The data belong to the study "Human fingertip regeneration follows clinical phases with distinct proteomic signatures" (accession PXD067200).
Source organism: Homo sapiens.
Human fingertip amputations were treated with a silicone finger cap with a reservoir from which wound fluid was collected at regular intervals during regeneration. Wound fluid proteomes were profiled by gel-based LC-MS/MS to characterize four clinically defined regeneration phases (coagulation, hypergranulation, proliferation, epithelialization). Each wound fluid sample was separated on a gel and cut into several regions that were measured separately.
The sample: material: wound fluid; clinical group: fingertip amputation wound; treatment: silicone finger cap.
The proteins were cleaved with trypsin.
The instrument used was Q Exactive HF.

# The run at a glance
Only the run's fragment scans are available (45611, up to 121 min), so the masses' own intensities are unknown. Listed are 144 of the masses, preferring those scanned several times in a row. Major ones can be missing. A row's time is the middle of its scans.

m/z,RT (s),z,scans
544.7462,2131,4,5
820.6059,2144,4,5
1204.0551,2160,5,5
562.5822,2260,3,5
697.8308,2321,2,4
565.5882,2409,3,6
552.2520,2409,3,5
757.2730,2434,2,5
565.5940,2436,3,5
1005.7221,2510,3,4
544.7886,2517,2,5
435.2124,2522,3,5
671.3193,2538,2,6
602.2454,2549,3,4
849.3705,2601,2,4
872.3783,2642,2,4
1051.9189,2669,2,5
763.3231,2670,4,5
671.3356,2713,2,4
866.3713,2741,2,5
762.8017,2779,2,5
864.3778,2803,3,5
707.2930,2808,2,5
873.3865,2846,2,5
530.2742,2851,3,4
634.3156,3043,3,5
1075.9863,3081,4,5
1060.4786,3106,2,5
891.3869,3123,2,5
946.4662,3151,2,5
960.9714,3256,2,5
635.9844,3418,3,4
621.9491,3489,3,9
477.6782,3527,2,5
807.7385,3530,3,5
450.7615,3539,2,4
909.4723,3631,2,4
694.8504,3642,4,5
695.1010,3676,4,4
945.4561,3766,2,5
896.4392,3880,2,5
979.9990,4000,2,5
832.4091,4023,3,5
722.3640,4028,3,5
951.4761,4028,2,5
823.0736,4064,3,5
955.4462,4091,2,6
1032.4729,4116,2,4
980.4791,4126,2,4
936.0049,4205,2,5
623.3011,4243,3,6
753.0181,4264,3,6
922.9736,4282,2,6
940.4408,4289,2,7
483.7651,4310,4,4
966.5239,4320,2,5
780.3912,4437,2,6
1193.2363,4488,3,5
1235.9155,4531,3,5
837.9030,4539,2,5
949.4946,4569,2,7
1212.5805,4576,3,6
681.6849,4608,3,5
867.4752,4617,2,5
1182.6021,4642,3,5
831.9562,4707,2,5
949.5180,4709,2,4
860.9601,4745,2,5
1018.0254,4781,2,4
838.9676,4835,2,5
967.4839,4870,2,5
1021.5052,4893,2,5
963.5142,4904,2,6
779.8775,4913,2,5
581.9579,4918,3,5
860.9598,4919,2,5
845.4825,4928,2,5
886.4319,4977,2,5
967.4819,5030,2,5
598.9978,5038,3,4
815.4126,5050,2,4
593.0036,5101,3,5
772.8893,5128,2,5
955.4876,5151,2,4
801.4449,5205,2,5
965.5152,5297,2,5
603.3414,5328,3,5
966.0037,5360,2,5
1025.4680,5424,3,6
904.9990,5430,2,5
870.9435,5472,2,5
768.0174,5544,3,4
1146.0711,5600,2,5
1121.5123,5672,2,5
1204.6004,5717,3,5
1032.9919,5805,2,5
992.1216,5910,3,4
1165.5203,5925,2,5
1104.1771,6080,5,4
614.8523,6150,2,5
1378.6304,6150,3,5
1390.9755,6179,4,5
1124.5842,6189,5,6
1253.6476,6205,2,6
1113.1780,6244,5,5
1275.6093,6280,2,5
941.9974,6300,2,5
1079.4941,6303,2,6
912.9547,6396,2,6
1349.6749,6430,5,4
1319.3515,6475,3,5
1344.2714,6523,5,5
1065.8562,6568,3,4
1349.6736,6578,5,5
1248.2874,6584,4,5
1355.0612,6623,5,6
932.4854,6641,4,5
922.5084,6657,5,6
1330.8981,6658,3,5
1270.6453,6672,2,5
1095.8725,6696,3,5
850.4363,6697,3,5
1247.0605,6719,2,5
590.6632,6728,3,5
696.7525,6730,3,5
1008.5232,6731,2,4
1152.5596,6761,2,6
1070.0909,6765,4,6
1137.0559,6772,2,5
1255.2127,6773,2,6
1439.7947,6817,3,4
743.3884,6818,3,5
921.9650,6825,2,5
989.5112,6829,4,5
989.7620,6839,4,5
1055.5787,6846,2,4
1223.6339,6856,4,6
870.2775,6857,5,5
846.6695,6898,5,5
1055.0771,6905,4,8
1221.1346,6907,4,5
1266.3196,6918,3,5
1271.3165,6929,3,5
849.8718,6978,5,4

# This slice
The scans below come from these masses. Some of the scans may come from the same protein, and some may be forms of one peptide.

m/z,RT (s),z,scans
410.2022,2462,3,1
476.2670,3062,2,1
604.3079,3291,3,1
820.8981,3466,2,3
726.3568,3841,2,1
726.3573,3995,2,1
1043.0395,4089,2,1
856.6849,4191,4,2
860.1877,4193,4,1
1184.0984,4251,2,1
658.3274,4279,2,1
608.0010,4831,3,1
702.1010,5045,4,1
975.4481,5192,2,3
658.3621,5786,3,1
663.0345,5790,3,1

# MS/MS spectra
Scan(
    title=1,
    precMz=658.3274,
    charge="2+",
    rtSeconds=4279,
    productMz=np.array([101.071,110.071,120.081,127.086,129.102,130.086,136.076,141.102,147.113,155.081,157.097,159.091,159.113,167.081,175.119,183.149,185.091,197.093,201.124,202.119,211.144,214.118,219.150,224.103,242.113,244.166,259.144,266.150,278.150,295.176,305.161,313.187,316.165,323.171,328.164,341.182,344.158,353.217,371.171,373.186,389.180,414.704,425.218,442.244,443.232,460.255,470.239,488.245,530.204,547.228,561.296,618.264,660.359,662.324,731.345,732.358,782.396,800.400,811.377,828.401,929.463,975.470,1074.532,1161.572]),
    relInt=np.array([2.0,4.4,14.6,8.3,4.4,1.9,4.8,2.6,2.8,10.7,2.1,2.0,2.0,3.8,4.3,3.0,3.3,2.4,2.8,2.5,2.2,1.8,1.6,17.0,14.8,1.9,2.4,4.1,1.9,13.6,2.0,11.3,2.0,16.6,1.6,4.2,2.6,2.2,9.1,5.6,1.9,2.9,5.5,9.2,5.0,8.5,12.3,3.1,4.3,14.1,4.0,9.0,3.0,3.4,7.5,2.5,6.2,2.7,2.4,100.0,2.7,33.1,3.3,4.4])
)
Peak annotations: 120.081 [Imm-F], 127.086 [a2], 155.081 [b2], 157.097 [internal PS-CO], 167.081 [internal PS-H2O], 175.119 [y1], 183.149 [internal PL-CO], 185.091 [internal PS], 211.144 [internal PL], 214.118 [a3], 224.103 [b3-H2O], 242.113 [b3], 313.187 [a4], 323.171 [b4-H2O], 341.182 [b4], 414.704 [y7^2], 460.255 [a5], 470.239 [b5-H2O], 488.245 [b5], 530.204 [y4-NH3], 547.228 [y4], 618.264 [y5], 731.345 [y6], 811.377 [y7-NH3], 828.401 [y7], 975.470 [y8], 1074.532 [y9], 1161.572 [y10]
First choice: GPSVFPLAPC[Carbamidomethyl]S[Formyl]R 90%
Source protein: Immunoglobulin heavy constant gamma 2 (IGHG2, P01859) (or a close relative)

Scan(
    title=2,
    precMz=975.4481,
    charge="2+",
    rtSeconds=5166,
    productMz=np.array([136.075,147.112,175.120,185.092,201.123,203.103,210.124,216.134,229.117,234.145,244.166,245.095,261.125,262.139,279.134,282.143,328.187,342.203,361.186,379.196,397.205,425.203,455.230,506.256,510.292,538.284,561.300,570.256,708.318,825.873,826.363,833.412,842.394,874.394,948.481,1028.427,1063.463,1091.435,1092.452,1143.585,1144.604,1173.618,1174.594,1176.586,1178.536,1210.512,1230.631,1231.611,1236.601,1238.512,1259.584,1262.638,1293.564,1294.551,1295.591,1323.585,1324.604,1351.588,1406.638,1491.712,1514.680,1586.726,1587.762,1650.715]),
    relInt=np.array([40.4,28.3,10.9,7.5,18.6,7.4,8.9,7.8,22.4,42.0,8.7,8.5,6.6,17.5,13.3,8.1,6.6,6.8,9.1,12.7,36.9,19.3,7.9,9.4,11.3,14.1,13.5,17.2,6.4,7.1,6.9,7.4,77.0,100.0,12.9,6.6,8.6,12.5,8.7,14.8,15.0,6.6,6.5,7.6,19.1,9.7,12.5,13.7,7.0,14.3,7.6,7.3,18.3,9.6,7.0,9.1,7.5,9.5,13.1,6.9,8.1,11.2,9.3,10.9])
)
Peak annotations: 136.075 [Imm-Y], 147.112 [y1], 185.092 [b2-H2O], 201.123 [internal LD-CO], 203.103 [b2], 216.134 [y2-H2O], 229.117 [internal LD], 234.145 [y2], 245.095 [internal PM[Oxidation]], 261.125 [internal M[Oxidation]L], 282.143 [b3-H2O], 379.196 [b4-H2O], 397.205 [b4], 455.230 [internal PPM[Oxidation]L], 510.292 [y4], 570.256 [internal PPM[Oxidation]LD], 825.873 [y14^2], 842.394 [y15-CH4SO^2], 874.394 [y15^2], 948.481 [y8], 1178.536 [y10], 1293.564 [y11], 1406.638 [y12], 1586.726 [y14-CH4SO], 1650.715 [y14]
First choice: TTPPM[Oxidation]LDS[Formyl]DGSFFLYSK 80% or TTPP[Oxidation]MLDS[Formyl]DGSFFLYSK 5% or something else 15%
Source protein: Immunoglobulin heavy constant gamma 2 (IGHG2, P01859) (or a close relative)

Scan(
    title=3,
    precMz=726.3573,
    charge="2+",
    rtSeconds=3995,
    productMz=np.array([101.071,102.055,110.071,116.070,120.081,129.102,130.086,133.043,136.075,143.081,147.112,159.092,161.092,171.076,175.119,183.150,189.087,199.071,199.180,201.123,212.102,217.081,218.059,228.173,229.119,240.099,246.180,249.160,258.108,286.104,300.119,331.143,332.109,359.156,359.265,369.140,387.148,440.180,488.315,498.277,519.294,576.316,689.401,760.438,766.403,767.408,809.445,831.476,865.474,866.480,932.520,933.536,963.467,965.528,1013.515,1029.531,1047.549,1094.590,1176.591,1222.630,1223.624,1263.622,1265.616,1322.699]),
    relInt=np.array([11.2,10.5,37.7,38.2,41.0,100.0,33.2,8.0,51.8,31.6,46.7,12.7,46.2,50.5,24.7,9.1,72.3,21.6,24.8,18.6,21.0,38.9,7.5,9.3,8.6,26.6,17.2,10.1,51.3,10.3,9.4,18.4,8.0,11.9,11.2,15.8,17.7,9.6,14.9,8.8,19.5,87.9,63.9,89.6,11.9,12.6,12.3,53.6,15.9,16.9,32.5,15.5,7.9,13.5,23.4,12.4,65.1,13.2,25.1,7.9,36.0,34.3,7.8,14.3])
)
Peak annotations: 102.055 [Imm-E], 129.102 [y1-H2O], 130.086 [y1-NH3], 133.043 [Imm-C(cam)], 143.081 [internal AA], 147.112 [y1], 161.092 [a2], 171.076 [b2-H2O], 189.087 [b2], 199.071 [internal SE-H2O], 217.081 [internal SE], 218.059 [internal GC[Carbamidomethyl]], 228.173 [y2-H2O], 246.180 [y2], 258.108 [b3-H2O], 331.143 [internal LGC[Carbamidomethyl]], 332.109 [internal SES[Formyl]], 359.156 [internal S[Formyl]TAA], 359.265 [y3], 387.148 [b4-H2O], 519.294 [y4], 576.316 [y5], 689.401 [y6], 760.438 [y7], 831.476 [y8], 932.520 [y9], 1029.531 [y10-H2O], 1047.549 [y10], 1176.591 [y11], 1263.622 [y12]
First choice: STSES[Formyl]TAALGC[Carbamidomethyl]LVK 90%
Source protein: Immunoglobulin heavy constant gamma 2 (IGHG2, P01859) (or a close relative)

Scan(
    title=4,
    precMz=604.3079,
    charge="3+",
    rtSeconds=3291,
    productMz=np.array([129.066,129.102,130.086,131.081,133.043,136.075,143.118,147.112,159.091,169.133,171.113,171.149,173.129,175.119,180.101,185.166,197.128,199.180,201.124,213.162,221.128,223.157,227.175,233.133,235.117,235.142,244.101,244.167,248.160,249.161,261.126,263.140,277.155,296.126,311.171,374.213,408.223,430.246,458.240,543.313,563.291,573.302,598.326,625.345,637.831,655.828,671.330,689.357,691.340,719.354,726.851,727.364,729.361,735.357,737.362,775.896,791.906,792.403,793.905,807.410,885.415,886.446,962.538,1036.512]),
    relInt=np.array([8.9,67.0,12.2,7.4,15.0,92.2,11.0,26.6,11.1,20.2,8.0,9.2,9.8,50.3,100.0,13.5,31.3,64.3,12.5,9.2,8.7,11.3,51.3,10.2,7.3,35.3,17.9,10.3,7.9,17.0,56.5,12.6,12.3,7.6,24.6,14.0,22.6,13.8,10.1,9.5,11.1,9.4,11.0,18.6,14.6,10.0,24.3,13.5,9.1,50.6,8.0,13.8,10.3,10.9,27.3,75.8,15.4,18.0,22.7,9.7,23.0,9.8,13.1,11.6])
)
Peak annotations: 136.075 [Imm-Y], 175.119 [y1], 197.128 [b2-CH4SO], 233.133 [a2], 261.126 [b2], 374.213 [b3], 458.240 [y4-H2O], 573.302 [y11^2], 637.831 [y12^2], 719.354 [y13^2], 775.896 [y14^2]
First choice: LM[Oxidation]IYEGSKRPSGVSN[Deamidated]R 40% or something else 60%
Source protein: Immunoglobulin lambda variable 2-23 (IGLV2-23, P01705), if the peptide is right

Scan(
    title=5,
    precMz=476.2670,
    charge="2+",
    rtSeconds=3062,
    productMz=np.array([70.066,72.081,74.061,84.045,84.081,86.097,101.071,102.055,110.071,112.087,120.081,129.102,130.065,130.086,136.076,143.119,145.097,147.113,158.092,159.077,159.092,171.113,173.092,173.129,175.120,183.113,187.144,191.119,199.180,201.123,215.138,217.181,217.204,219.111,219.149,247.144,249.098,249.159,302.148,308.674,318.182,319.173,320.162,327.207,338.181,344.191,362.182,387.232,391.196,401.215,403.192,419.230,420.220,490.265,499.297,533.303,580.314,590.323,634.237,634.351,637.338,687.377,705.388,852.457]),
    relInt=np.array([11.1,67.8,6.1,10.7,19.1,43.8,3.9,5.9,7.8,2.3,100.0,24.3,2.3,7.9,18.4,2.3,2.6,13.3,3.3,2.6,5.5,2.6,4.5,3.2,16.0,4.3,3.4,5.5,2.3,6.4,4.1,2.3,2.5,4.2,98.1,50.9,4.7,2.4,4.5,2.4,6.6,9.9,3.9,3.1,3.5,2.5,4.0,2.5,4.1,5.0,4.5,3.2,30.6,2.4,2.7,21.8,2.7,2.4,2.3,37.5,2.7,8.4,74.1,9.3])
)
Peak annotations: 72.081 [Imm-V], 86.097 [Imm-L/I], 112.087 [Imm-R-NH3], 120.081 [Imm-F], 158.092 [y1-NH3], 173.129 [internal SL-CO], 175.120 [y1], 183.113 [internal SL-H2O], 201.123 [internal SL], 219.149 [a2], 247.144 [b2], 344.191 [y7-H2O^2], 391.196 [b4], 490.265 [b5], 687.377 [y7-H2O], 705.388 [y7], 852.457 [y8]
First choice: VFSGVSSLR 95%
Source protein: Zinc finger protein 891 (ZNF891, A8MT65)

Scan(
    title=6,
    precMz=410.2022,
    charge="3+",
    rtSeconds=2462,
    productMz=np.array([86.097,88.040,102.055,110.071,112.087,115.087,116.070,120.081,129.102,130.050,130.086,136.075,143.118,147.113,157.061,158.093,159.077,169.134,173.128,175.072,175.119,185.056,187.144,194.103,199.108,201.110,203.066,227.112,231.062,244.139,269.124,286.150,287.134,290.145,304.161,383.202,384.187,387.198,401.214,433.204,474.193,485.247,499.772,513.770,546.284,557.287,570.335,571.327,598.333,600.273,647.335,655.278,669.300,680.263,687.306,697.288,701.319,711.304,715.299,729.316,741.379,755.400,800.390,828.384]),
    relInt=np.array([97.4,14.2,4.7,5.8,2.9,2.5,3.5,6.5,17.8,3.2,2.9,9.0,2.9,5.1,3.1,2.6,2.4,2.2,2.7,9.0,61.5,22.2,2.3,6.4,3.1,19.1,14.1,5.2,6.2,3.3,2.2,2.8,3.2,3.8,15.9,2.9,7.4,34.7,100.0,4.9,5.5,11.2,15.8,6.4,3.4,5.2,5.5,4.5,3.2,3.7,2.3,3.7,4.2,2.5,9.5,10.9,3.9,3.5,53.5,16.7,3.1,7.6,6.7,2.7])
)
Peak annotations: 86.097 [Imm-L/I], 88.040 [a1], 102.055 [Imm-E], 112.087 [Imm-R-NH3], 158.093 [y1-NH3], 175.072 [a2], 175.119 [y1], 185.056 [b2-H2O], 201.110 [y3^2], 203.066 [b2], 286.150 [y2-H2O], 287.134 [y2-NH3], 304.161 [y2], 383.202 [y3-H2O], 384.187 [y3-NH3], 401.214 [y3], 474.193 [b4], 513.770 [y9^2], 557.287 [y10^2], 687.306 [a7], 697.288 [b7-H2O], 715.299 [b7], 755.400 [y7], 800.390 [a8], 828.384 [b8]
First choice: DSDRPSGIPER 99%
Source protein: Immunoglobulin lambda variable 3-21 (IGLV3-21, P80748)

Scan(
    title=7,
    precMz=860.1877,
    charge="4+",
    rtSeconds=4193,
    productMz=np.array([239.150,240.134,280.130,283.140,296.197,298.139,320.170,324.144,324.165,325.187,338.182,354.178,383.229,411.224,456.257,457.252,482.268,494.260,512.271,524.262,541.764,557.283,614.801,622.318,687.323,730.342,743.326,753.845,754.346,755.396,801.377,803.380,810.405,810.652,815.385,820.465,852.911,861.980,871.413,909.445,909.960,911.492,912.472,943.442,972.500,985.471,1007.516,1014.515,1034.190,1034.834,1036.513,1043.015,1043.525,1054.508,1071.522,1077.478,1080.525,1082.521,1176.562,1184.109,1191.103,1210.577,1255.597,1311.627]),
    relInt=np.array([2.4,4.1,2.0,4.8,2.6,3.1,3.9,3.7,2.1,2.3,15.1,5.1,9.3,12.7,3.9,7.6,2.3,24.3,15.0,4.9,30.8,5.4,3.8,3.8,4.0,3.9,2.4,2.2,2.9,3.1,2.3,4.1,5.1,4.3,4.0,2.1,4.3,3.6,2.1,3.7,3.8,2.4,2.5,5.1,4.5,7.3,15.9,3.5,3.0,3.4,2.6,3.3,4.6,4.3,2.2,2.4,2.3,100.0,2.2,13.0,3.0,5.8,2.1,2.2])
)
Peak annotations: none made
First choice: none found

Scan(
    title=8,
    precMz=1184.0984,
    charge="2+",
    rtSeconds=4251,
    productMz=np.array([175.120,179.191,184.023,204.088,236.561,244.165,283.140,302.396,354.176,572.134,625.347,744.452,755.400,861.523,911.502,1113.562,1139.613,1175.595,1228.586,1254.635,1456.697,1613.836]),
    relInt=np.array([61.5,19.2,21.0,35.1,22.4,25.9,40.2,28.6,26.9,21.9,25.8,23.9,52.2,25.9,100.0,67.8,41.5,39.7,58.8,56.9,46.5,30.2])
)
Peak annotations: 175.120 [y1], 283.140 [b3], 354.176 [b4], 744.452 [b8-H2O], 755.400 [y7], 861.523 [b9], 911.502 [y8], 1113.562 [y10], 1139.613 [b11], 1175.595 [precursor-NH3^2], 1228.586 [y11], 1254.635 [b12], 1456.697 [b14]
First choice: PGQAPVLVVYDDSDRPSGIPER 90%
Source protein: Immunoglobulin lambda variable 3-21 (IGLV3-21, P80748)

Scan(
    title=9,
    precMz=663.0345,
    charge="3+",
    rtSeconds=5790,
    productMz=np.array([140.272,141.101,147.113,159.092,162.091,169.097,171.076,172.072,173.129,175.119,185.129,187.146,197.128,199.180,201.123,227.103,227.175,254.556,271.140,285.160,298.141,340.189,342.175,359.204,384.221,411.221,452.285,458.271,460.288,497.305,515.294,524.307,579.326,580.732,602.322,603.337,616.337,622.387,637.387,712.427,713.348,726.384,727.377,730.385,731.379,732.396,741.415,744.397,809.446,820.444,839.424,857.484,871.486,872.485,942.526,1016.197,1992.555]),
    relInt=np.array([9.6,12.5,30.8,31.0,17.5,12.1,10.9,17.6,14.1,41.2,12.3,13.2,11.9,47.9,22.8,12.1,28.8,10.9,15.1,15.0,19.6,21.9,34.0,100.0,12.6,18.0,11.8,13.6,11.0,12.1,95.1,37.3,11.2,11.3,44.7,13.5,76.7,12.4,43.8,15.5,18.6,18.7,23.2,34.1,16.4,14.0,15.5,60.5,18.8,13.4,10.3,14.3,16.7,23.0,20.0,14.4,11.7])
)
Peak annotations: none made
First choice: no peptide assigned

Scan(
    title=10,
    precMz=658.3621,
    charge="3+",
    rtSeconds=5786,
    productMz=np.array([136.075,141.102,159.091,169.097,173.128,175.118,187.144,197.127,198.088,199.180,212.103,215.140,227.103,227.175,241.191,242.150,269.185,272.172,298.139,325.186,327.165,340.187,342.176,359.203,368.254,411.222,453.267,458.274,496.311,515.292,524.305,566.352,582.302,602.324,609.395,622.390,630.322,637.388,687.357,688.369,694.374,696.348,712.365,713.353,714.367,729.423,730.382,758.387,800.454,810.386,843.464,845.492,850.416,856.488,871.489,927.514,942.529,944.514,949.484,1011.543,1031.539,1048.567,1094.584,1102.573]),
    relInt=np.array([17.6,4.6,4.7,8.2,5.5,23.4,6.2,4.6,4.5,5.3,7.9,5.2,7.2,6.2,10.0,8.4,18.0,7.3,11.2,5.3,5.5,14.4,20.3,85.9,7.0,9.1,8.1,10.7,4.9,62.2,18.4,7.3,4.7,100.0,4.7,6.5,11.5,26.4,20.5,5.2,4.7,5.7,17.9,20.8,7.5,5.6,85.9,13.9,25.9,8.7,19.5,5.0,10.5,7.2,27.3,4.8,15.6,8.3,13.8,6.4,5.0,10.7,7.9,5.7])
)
Peak annotations: 136.075 [Imm-Y], 141.102 [a2], 169.097 [b2], 175.118 [y1], 187.144 [internal TL-CO], 197.127 [internal VP], 199.180 [internal LL-CO], 215.140 [internal TL], 227.103 [internal PE], 227.175 [internal LL], 242.150 [internal LQ], 298.139 [b3], 340.187 [internal PEL], 342.176 [y3-NH3], 359.203 [y3], 411.222 [b4], 453.267 [internal PELL], 458.274 [y4], 496.311 [a5], 515.292 [y5], 524.305 [b5], 566.352 [internal PELLI], 602.324 [y6], 609.395 [a6], 637.388 [b6], 712.365 [y7-H2O], 713.353 [y7-NH3], 730.382 [y7], 800.454 [b7], 843.464 [y8], 871.489 [b8], 942.529 [b9], 944.514 [y9], 1011.543 [b10-H2O], 1031.539 [y10], 1102.573 [y11]
First choice: APELLIYAASTLQSGVPSR 99%
Source protein: Immunoglobulin kappa variable 1D-8 (IGKV1D-8, A0A087WSZ0)

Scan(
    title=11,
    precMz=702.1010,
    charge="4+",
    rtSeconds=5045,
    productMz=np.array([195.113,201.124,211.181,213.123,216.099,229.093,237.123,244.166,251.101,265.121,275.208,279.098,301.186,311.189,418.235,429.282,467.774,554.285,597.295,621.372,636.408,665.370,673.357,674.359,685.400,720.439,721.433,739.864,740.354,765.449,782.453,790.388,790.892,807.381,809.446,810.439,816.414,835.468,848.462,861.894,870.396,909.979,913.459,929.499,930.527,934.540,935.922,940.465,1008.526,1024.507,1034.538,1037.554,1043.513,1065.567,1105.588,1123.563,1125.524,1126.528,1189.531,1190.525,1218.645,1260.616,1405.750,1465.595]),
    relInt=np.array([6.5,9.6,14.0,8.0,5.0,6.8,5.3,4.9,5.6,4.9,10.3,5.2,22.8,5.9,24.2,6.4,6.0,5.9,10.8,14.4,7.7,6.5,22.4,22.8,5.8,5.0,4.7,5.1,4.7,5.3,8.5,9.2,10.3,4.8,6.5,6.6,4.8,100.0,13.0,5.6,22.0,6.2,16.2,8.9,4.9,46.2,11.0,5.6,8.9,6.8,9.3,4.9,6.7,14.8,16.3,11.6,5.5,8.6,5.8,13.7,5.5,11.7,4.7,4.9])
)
Peak annotations: 201.124 [b2], 301.186 [y3], 429.282 [y4], 685.400 [y6], 848.462 [y7], 1034.538 [y8], 1105.588 [y9], 1218.645 [y10]
First choice: VTISC[Carbamidomethyl]RM[Oxidation]SQGISSYLAWYQQKPGK as its M+1 isotope 80% or VTISC[Carbamidomethyl]RM[Oxidation]SQ[Deamidated]GISSYLAWYQQKPGK 5%
Source protein: Immunoglobulin kappa variable 1D-8 (IGKV1D-8, A0A087WSZ0)

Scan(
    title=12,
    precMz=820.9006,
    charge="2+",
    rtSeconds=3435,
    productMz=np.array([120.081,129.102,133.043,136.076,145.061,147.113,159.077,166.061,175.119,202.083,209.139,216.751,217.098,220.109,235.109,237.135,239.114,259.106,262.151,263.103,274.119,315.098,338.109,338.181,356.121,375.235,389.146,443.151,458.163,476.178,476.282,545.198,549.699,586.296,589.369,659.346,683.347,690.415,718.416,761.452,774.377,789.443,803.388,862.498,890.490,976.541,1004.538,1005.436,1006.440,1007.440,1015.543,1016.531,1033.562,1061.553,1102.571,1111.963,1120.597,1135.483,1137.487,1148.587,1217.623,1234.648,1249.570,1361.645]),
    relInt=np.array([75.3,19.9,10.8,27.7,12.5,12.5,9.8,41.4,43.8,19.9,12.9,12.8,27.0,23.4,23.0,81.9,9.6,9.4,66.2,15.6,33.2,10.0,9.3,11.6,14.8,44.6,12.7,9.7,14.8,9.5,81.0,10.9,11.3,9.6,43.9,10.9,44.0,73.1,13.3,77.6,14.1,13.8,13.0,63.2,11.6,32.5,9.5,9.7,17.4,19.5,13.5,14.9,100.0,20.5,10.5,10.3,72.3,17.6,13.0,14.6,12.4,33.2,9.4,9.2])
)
Peak annotations: 120.081 [Imm-F], 145.061 [internal SG], 175.119 [y1], 202.083 [internal NS], 217.098 [b2-H2O], 235.109 [b2], 259.106 [internal NSG], 262.151 [y2], 274.119 [b3-H2O], 375.235 [y3], 389.146 [b4-H2O], 476.282 [y4], 589.369 [y5], 690.415 [y6], 761.452 [y7], 862.498 [y8], 976.541 [y9], 1015.543 [y10-H2O], 1016.531 [y10-NH3], 1033.562 [y10], 1102.571 [y11-H2O], 1120.597 [y11], 1217.623 [y12-NH3], 1234.648 [y12], 1361.645 [b14-H2O]
First choice: FSGS[Formyl]NSGNTATLTISR 90%
Source protein: Immunoglobulin lambda variable 3-21 (IGLV3-21, P80748) (or a close relative)

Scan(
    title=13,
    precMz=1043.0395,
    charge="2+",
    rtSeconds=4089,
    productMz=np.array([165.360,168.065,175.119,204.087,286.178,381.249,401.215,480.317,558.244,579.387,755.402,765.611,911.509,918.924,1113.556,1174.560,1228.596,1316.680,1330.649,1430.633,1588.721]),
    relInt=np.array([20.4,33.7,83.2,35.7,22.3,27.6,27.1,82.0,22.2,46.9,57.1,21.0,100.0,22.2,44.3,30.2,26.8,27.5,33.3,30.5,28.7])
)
Against scan 8, the neutral mass is about 282.12 Da lighter. The peaks in common include that scan's y1, y7, y8, y10 and y11. Moved by the same mass: that scan's b14 to 1174.560 (b11 here).
Peak annotations: 175.119 [y1], 381.249 [b4], 401.215 [y3], 480.317 [b5], 579.387 [b6], 755.402 [y7], 911.509 [y8], 1113.556 [y10], 1174.560 [b11], 1228.596 [y11], 1330.649 [b12], 1588.721 [y14-NH3]
First choice: APVLVVYDDSDRPSGIPER 99%
Source protein: Immunoglobulin lambda variable 3-21 (IGLV3-21, P80748)

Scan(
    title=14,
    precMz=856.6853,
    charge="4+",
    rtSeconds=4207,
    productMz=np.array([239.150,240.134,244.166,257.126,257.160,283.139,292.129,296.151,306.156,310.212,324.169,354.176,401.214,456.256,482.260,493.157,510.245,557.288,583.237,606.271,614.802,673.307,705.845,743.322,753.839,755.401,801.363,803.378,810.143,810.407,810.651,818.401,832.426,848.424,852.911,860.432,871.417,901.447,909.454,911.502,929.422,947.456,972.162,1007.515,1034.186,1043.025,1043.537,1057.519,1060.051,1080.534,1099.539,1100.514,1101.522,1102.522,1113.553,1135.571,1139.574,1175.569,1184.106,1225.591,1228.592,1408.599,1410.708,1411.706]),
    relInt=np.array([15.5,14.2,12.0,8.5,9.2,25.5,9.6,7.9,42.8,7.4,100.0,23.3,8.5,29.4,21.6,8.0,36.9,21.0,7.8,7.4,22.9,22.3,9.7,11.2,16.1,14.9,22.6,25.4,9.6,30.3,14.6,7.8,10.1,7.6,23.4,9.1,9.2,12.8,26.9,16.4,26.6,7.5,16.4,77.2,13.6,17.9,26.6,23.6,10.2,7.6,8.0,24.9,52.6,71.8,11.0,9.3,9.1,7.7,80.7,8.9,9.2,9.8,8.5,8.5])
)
Against scan 8, this peptide measures about 1056.53 Da heavier. The peaks in common include scan 8's y7, y8, y10 and y11. Moved by the same mass: that scan's b4 to 1410.708 (b12 here).
Peak annotations: 257.126 [internal QQ], 257.160 [internal QK], 283.139 [internal PGQ], 292.129 [internal YQ], 306.156 [b3-H2O], 310.212 [internal PVL], 324.169 [b3], 354.176 [internal PGQA], 401.214 [y3], 456.256 [y8^2], 510.245 [b4], 557.288 [y10^2], 614.802 [y11^2], 673.307 [b5], 705.845 [b12^2], 753.839 [y13^2], 755.401 [y7], 801.363 [b6], 803.378 [y14^2], 832.426 [y23^3], 852.911 [y15^2], 909.454 [y16^2], 911.502 [y8], 929.422 [b7], 972.162 [y26^3], 1007.515 [y18^2], 1034.186 [y27^3], 1043.025 [y19^2], 1057.519 [b8], 1113.553 [y10], 1135.571 [y21^2], 1175.569 [y22-NH3^2], 1184.106 [y22^2], 1228.592 [y11], 1410.708 [b12], 1411.706 [b12 M+1]
First choice: SVHWYQQKPGQAPVLVVYDDSDRPSGIPER 99%
Source protein: Immunoglobulin lambda variable 3-21 (IGLV3-21, P80748)

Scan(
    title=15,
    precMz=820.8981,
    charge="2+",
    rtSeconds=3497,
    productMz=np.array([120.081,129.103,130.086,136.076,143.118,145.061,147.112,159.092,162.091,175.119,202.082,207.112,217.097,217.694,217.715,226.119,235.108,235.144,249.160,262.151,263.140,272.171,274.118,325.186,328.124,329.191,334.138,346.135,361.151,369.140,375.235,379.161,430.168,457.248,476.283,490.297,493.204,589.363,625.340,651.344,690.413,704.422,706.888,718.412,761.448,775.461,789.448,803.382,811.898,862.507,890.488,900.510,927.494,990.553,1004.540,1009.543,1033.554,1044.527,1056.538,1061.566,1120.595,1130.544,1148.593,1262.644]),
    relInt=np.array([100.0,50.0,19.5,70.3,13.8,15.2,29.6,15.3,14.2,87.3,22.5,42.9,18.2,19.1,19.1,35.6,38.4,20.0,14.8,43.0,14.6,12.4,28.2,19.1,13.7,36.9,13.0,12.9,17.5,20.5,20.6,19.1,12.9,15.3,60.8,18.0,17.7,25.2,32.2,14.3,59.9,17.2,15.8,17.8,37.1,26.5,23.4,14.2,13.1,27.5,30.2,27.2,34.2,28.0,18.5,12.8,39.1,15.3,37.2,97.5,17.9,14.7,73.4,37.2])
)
Same precursor as scan 12. A modification may sit on another residue here, which would move the fragments between the two sites. Shared peaks include scan 12's b2, y1, y2, y3, y4, y5, y6 and y7.
Peak annotations: 120.081 [Imm-F], 145.061 [internal SG], 175.119 [y1], 202.082 [internal SN], 207.112 [a2], 217.097 [b2-H2O], 235.108 [b2], 262.151 [y2], 274.118 [b3-H2O], 346.135 [internal SGSN], 361.151 [b4-H2O], 375.235 [y3], 379.161 [b4], 476.283 [y4], 493.204 [b5], 589.363 [y5], 690.413 [y6], 761.448 [y7], 811.898 [precursor-H2O^2], 890.488 [y8], 1004.540 [y9], 1044.527 [y10-NH3], 1061.566 [y10], 1148.593 [y11], 1262.644 [y12]
First choice: FSGSNSGNT[Formyl]ATLTISR 70% or FSGSNSGNTAT[Formyl]LTISR 15% or something else 15%
Source protein: Immunoglobulin lambda variable 3-21 (IGLV3-21, P80748) (or a close relative)

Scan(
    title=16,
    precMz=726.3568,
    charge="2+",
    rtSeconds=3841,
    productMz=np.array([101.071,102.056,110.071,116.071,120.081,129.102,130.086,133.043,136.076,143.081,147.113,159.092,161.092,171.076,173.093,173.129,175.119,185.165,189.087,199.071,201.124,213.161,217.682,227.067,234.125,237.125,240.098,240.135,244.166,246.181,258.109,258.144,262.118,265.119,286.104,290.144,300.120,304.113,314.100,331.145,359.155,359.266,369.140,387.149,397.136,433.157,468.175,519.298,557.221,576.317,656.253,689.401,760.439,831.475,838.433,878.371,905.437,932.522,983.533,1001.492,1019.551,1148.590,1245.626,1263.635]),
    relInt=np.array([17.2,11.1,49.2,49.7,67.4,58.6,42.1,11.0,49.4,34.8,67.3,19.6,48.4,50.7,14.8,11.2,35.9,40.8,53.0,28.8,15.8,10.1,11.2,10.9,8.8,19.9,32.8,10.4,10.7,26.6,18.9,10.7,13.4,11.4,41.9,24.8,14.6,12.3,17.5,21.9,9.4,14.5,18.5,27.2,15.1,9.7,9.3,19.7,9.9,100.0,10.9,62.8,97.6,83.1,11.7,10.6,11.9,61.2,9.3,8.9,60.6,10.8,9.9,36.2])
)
The same precursor as scan 3, but 3 min earlier. A modification may sit on another residue here, which would move the fragments between the two sites. Shared peaks include that scan's y3, y4, y5, y6, y7, y8, y9 and y12.
Peak annotations: 102.056 [Imm-E], 129.102 [y1-H2O], 130.086 [y1-NH3], 133.043 [Imm-C(cam)], 143.081 [internal AA], 147.113 [y1], 161.092 [a2], 171.076 [b2-H2O], 173.093 [internal TA], 185.165 [internal LV-CO], 189.087 [b2], 213.161 [internal LV], 246.181 [y2], 286.104 [b3-H2O], 304.113 [b3], 331.145 [internal LGC[Carbamidomethyl]], 359.266 [y3], 433.157 [b4], 519.298 [y4], 576.317 [y5], 689.401 [y6], 760.439 [y7], 831.475 [y8], 932.522 [y9], 1019.551 [y10], 1148.590 [y11], 1263.635 [y12]
First choice: STS[Formyl]ESTAALGC[Carbamidomethyl]LVK 90%
Source protein: Immunoglobulin heavy constant gamma 2 (IGHG2, P01859) (or a close relative)

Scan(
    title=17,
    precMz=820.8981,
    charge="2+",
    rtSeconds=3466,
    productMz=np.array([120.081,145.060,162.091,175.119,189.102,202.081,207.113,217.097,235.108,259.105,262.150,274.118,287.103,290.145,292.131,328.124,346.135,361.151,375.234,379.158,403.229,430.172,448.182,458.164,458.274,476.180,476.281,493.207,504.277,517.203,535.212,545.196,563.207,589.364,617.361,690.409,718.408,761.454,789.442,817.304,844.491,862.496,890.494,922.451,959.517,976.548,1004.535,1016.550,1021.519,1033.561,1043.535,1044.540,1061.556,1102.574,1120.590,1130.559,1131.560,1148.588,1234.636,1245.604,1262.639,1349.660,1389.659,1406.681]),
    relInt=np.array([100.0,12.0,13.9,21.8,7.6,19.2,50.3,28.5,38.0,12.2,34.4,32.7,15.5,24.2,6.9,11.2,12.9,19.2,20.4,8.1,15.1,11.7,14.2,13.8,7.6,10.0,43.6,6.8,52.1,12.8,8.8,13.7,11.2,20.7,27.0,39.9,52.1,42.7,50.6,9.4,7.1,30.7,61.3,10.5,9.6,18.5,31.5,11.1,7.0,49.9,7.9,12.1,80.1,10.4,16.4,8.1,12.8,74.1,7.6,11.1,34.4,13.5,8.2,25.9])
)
Peak annotations: 120.081 [Imm-F], 145.060 [internal SG], 175.119 [y1], 202.081 [internal SN], 207.113 [a2], 217.097 [b2-H2O], 235.108 [b2], 259.105 [internal GSN], 274.118 [b3-H2O], 290.145 [y2], 292.131 [b3], 346.135 [internal SGSN], 361.151 [b4-H2O], 379.158 [b4], 403.229 [y3], 476.180 [b5-NH3], 493.207 [b5], 504.277 [y4], 563.207 [b6-NH3], 617.361 [y5], 718.408 [y6], 789.442 [y7], 890.494 [y8], 1004.535 [y9], 1043.535 [y10-H2O], 1044.540 [y10-NH3], 1061.556 [y10], 1131.560 [y11-NH3], 1148.588 [y11], 1245.604 [y12-NH3], 1262.639 [y12], 1349.660 [y13], 1389.659 [y14-NH3], 1406.681 [y14]
First choice: FSGSNSGNTATLTIS[Formyl]R 30% or FSGSNSGNTAT[Formyl]LTISR 25% or FSGSNSGNTATLT[Formyl]ISR 20% or FSGSNSGNT[Formyl]ATLTISR 10% or something else 15%
Source protein: Immunoglobulin lambda variable 3-21 (IGLV3-21, P80748) (or a close relative)

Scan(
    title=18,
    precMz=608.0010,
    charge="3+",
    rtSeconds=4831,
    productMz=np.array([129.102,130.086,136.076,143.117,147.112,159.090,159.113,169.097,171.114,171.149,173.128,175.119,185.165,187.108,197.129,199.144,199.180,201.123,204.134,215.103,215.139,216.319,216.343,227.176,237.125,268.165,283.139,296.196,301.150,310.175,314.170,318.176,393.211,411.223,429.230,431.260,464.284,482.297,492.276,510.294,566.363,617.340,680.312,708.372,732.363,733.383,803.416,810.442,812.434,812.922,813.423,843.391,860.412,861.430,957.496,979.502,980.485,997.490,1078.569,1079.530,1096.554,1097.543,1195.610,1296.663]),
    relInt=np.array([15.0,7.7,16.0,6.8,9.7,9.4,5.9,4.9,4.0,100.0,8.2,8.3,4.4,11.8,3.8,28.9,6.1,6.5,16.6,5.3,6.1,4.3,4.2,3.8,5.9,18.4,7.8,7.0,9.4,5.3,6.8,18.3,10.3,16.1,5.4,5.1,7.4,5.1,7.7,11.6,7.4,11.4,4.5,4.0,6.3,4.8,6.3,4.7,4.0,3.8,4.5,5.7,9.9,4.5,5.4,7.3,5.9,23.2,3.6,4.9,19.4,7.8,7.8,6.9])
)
Peak annotations: 129.102 [y1-H2O], 130.086 [y1-NH3], 147.112 [y1], 159.090 [Imm-W], 171.149 [a2], 173.128 [internal TV-CO], 187.108 [y2-NH3], 197.129 [internal LT-H2O], 199.144 [b2], 201.123 [internal TV], 204.134 [y2], 215.103 [internal VS[Formyl]], 215.139 [internal LT], 301.150 [y3-NH3], 314.170 [b3], 318.176 [y3], 429.230 [internal S[Formyl]VLT], 431.260 [y4], 617.340 [y5], 732.363 [y6], 803.416 [y14-H2O^2], 812.434 [y14^2], 843.391 [y7-NH3], 860.412 [y7], 997.490 [y8], 1079.530 [y9-NH3], 1096.554 [y9], 1195.610 [y10], 1296.663 [y11]
First choice: VVS[Formyl]VLTVVHQDWLNGK 75% or VVSVLT[Formyl]VVHQDWLNGK 5% or something else 20%
Source protein: Immunoglobulin heavy constant gamma 2 (IGHG2, P01859)

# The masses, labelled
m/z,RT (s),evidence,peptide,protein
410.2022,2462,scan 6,DSDRPSGIPER,IGLV3-21
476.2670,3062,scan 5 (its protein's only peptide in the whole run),VFSGVSSLR,ZNF891 (rests on one peptide)
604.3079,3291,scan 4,LM[Oxidation]IYEGSKRPSGVSN[Deamidated]R (only a guess),"IGLV2-23, if the peptide is right"
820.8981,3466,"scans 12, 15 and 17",FSGS[Formyl]NSGNTATLTISR,IGLV3-21 (or a close relative)
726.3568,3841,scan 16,STS[Formyl]ESTAALGC[Carbamidomethyl]LVK,IGHG2 (or a close relative)
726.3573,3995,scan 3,STSES[Formyl]TAALGC[Carbamidomethyl]LVK,IGHG2 (or a close relative)
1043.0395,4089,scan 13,APVLVVYDDSDRPSGIPER,IGLV3-21
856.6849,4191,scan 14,SVHWYQQKPGQAPVLVVYDDSDRPSGIPER,IGLV3-21
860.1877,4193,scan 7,not assigned,-
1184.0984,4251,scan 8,PGQAPVLVVYDDSDRPSGIPER,IGLV3-21
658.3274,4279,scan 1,GPSVFPLAPC[Carbamidomethyl]S[Formyl]R,IGHG2 (or a close relative)
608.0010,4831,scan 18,VVS[Formyl]VLTVVHQDWLNGK (site uncertain),IGHG2
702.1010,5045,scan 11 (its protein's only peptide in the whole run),VTISC[Carbamidomethyl]RM[Oxidation]SQGISSYLAWYQQKPGK as its M+1 isotope (uncertain),IGKV1D-8 (rests on one peptide)
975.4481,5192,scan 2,TTPPM[Oxidation]LDS[Formyl]DGSFFLYSK (site uncertain),IGHG2 (or a close relative)
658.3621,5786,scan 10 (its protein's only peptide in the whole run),APELLIYAASTLQSGVPSR,IGKV1D-8 (rests on one peptide)
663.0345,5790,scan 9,not assigned,-

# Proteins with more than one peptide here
- Scans 1, 2, 3, 16 and 18: 4 peptides of Immunoglobulin heavy constant gamma 2 (IGHG2, P01859). These scans cover residues 5-30, 181-196 and 272-288 of its 395 residues. 3 of the peptides could also come from a close relative.
- Scans 6, 8, 12, 13, 14, 15 and 17: 5 peptides of Immunoglobulin lambda variable 3-21 (IGLV3-21, P80748). These scans cover residues 50-95 of its 117 residues. 1 of the peptides could also come from a close relative.
- Scans 10 and 11: 2 peptides of Immunoglobulin kappa variable 1D-8 (IGKV1D-8, A0A087WSZ0). These scans cover residues 41-83 of its 117 residues.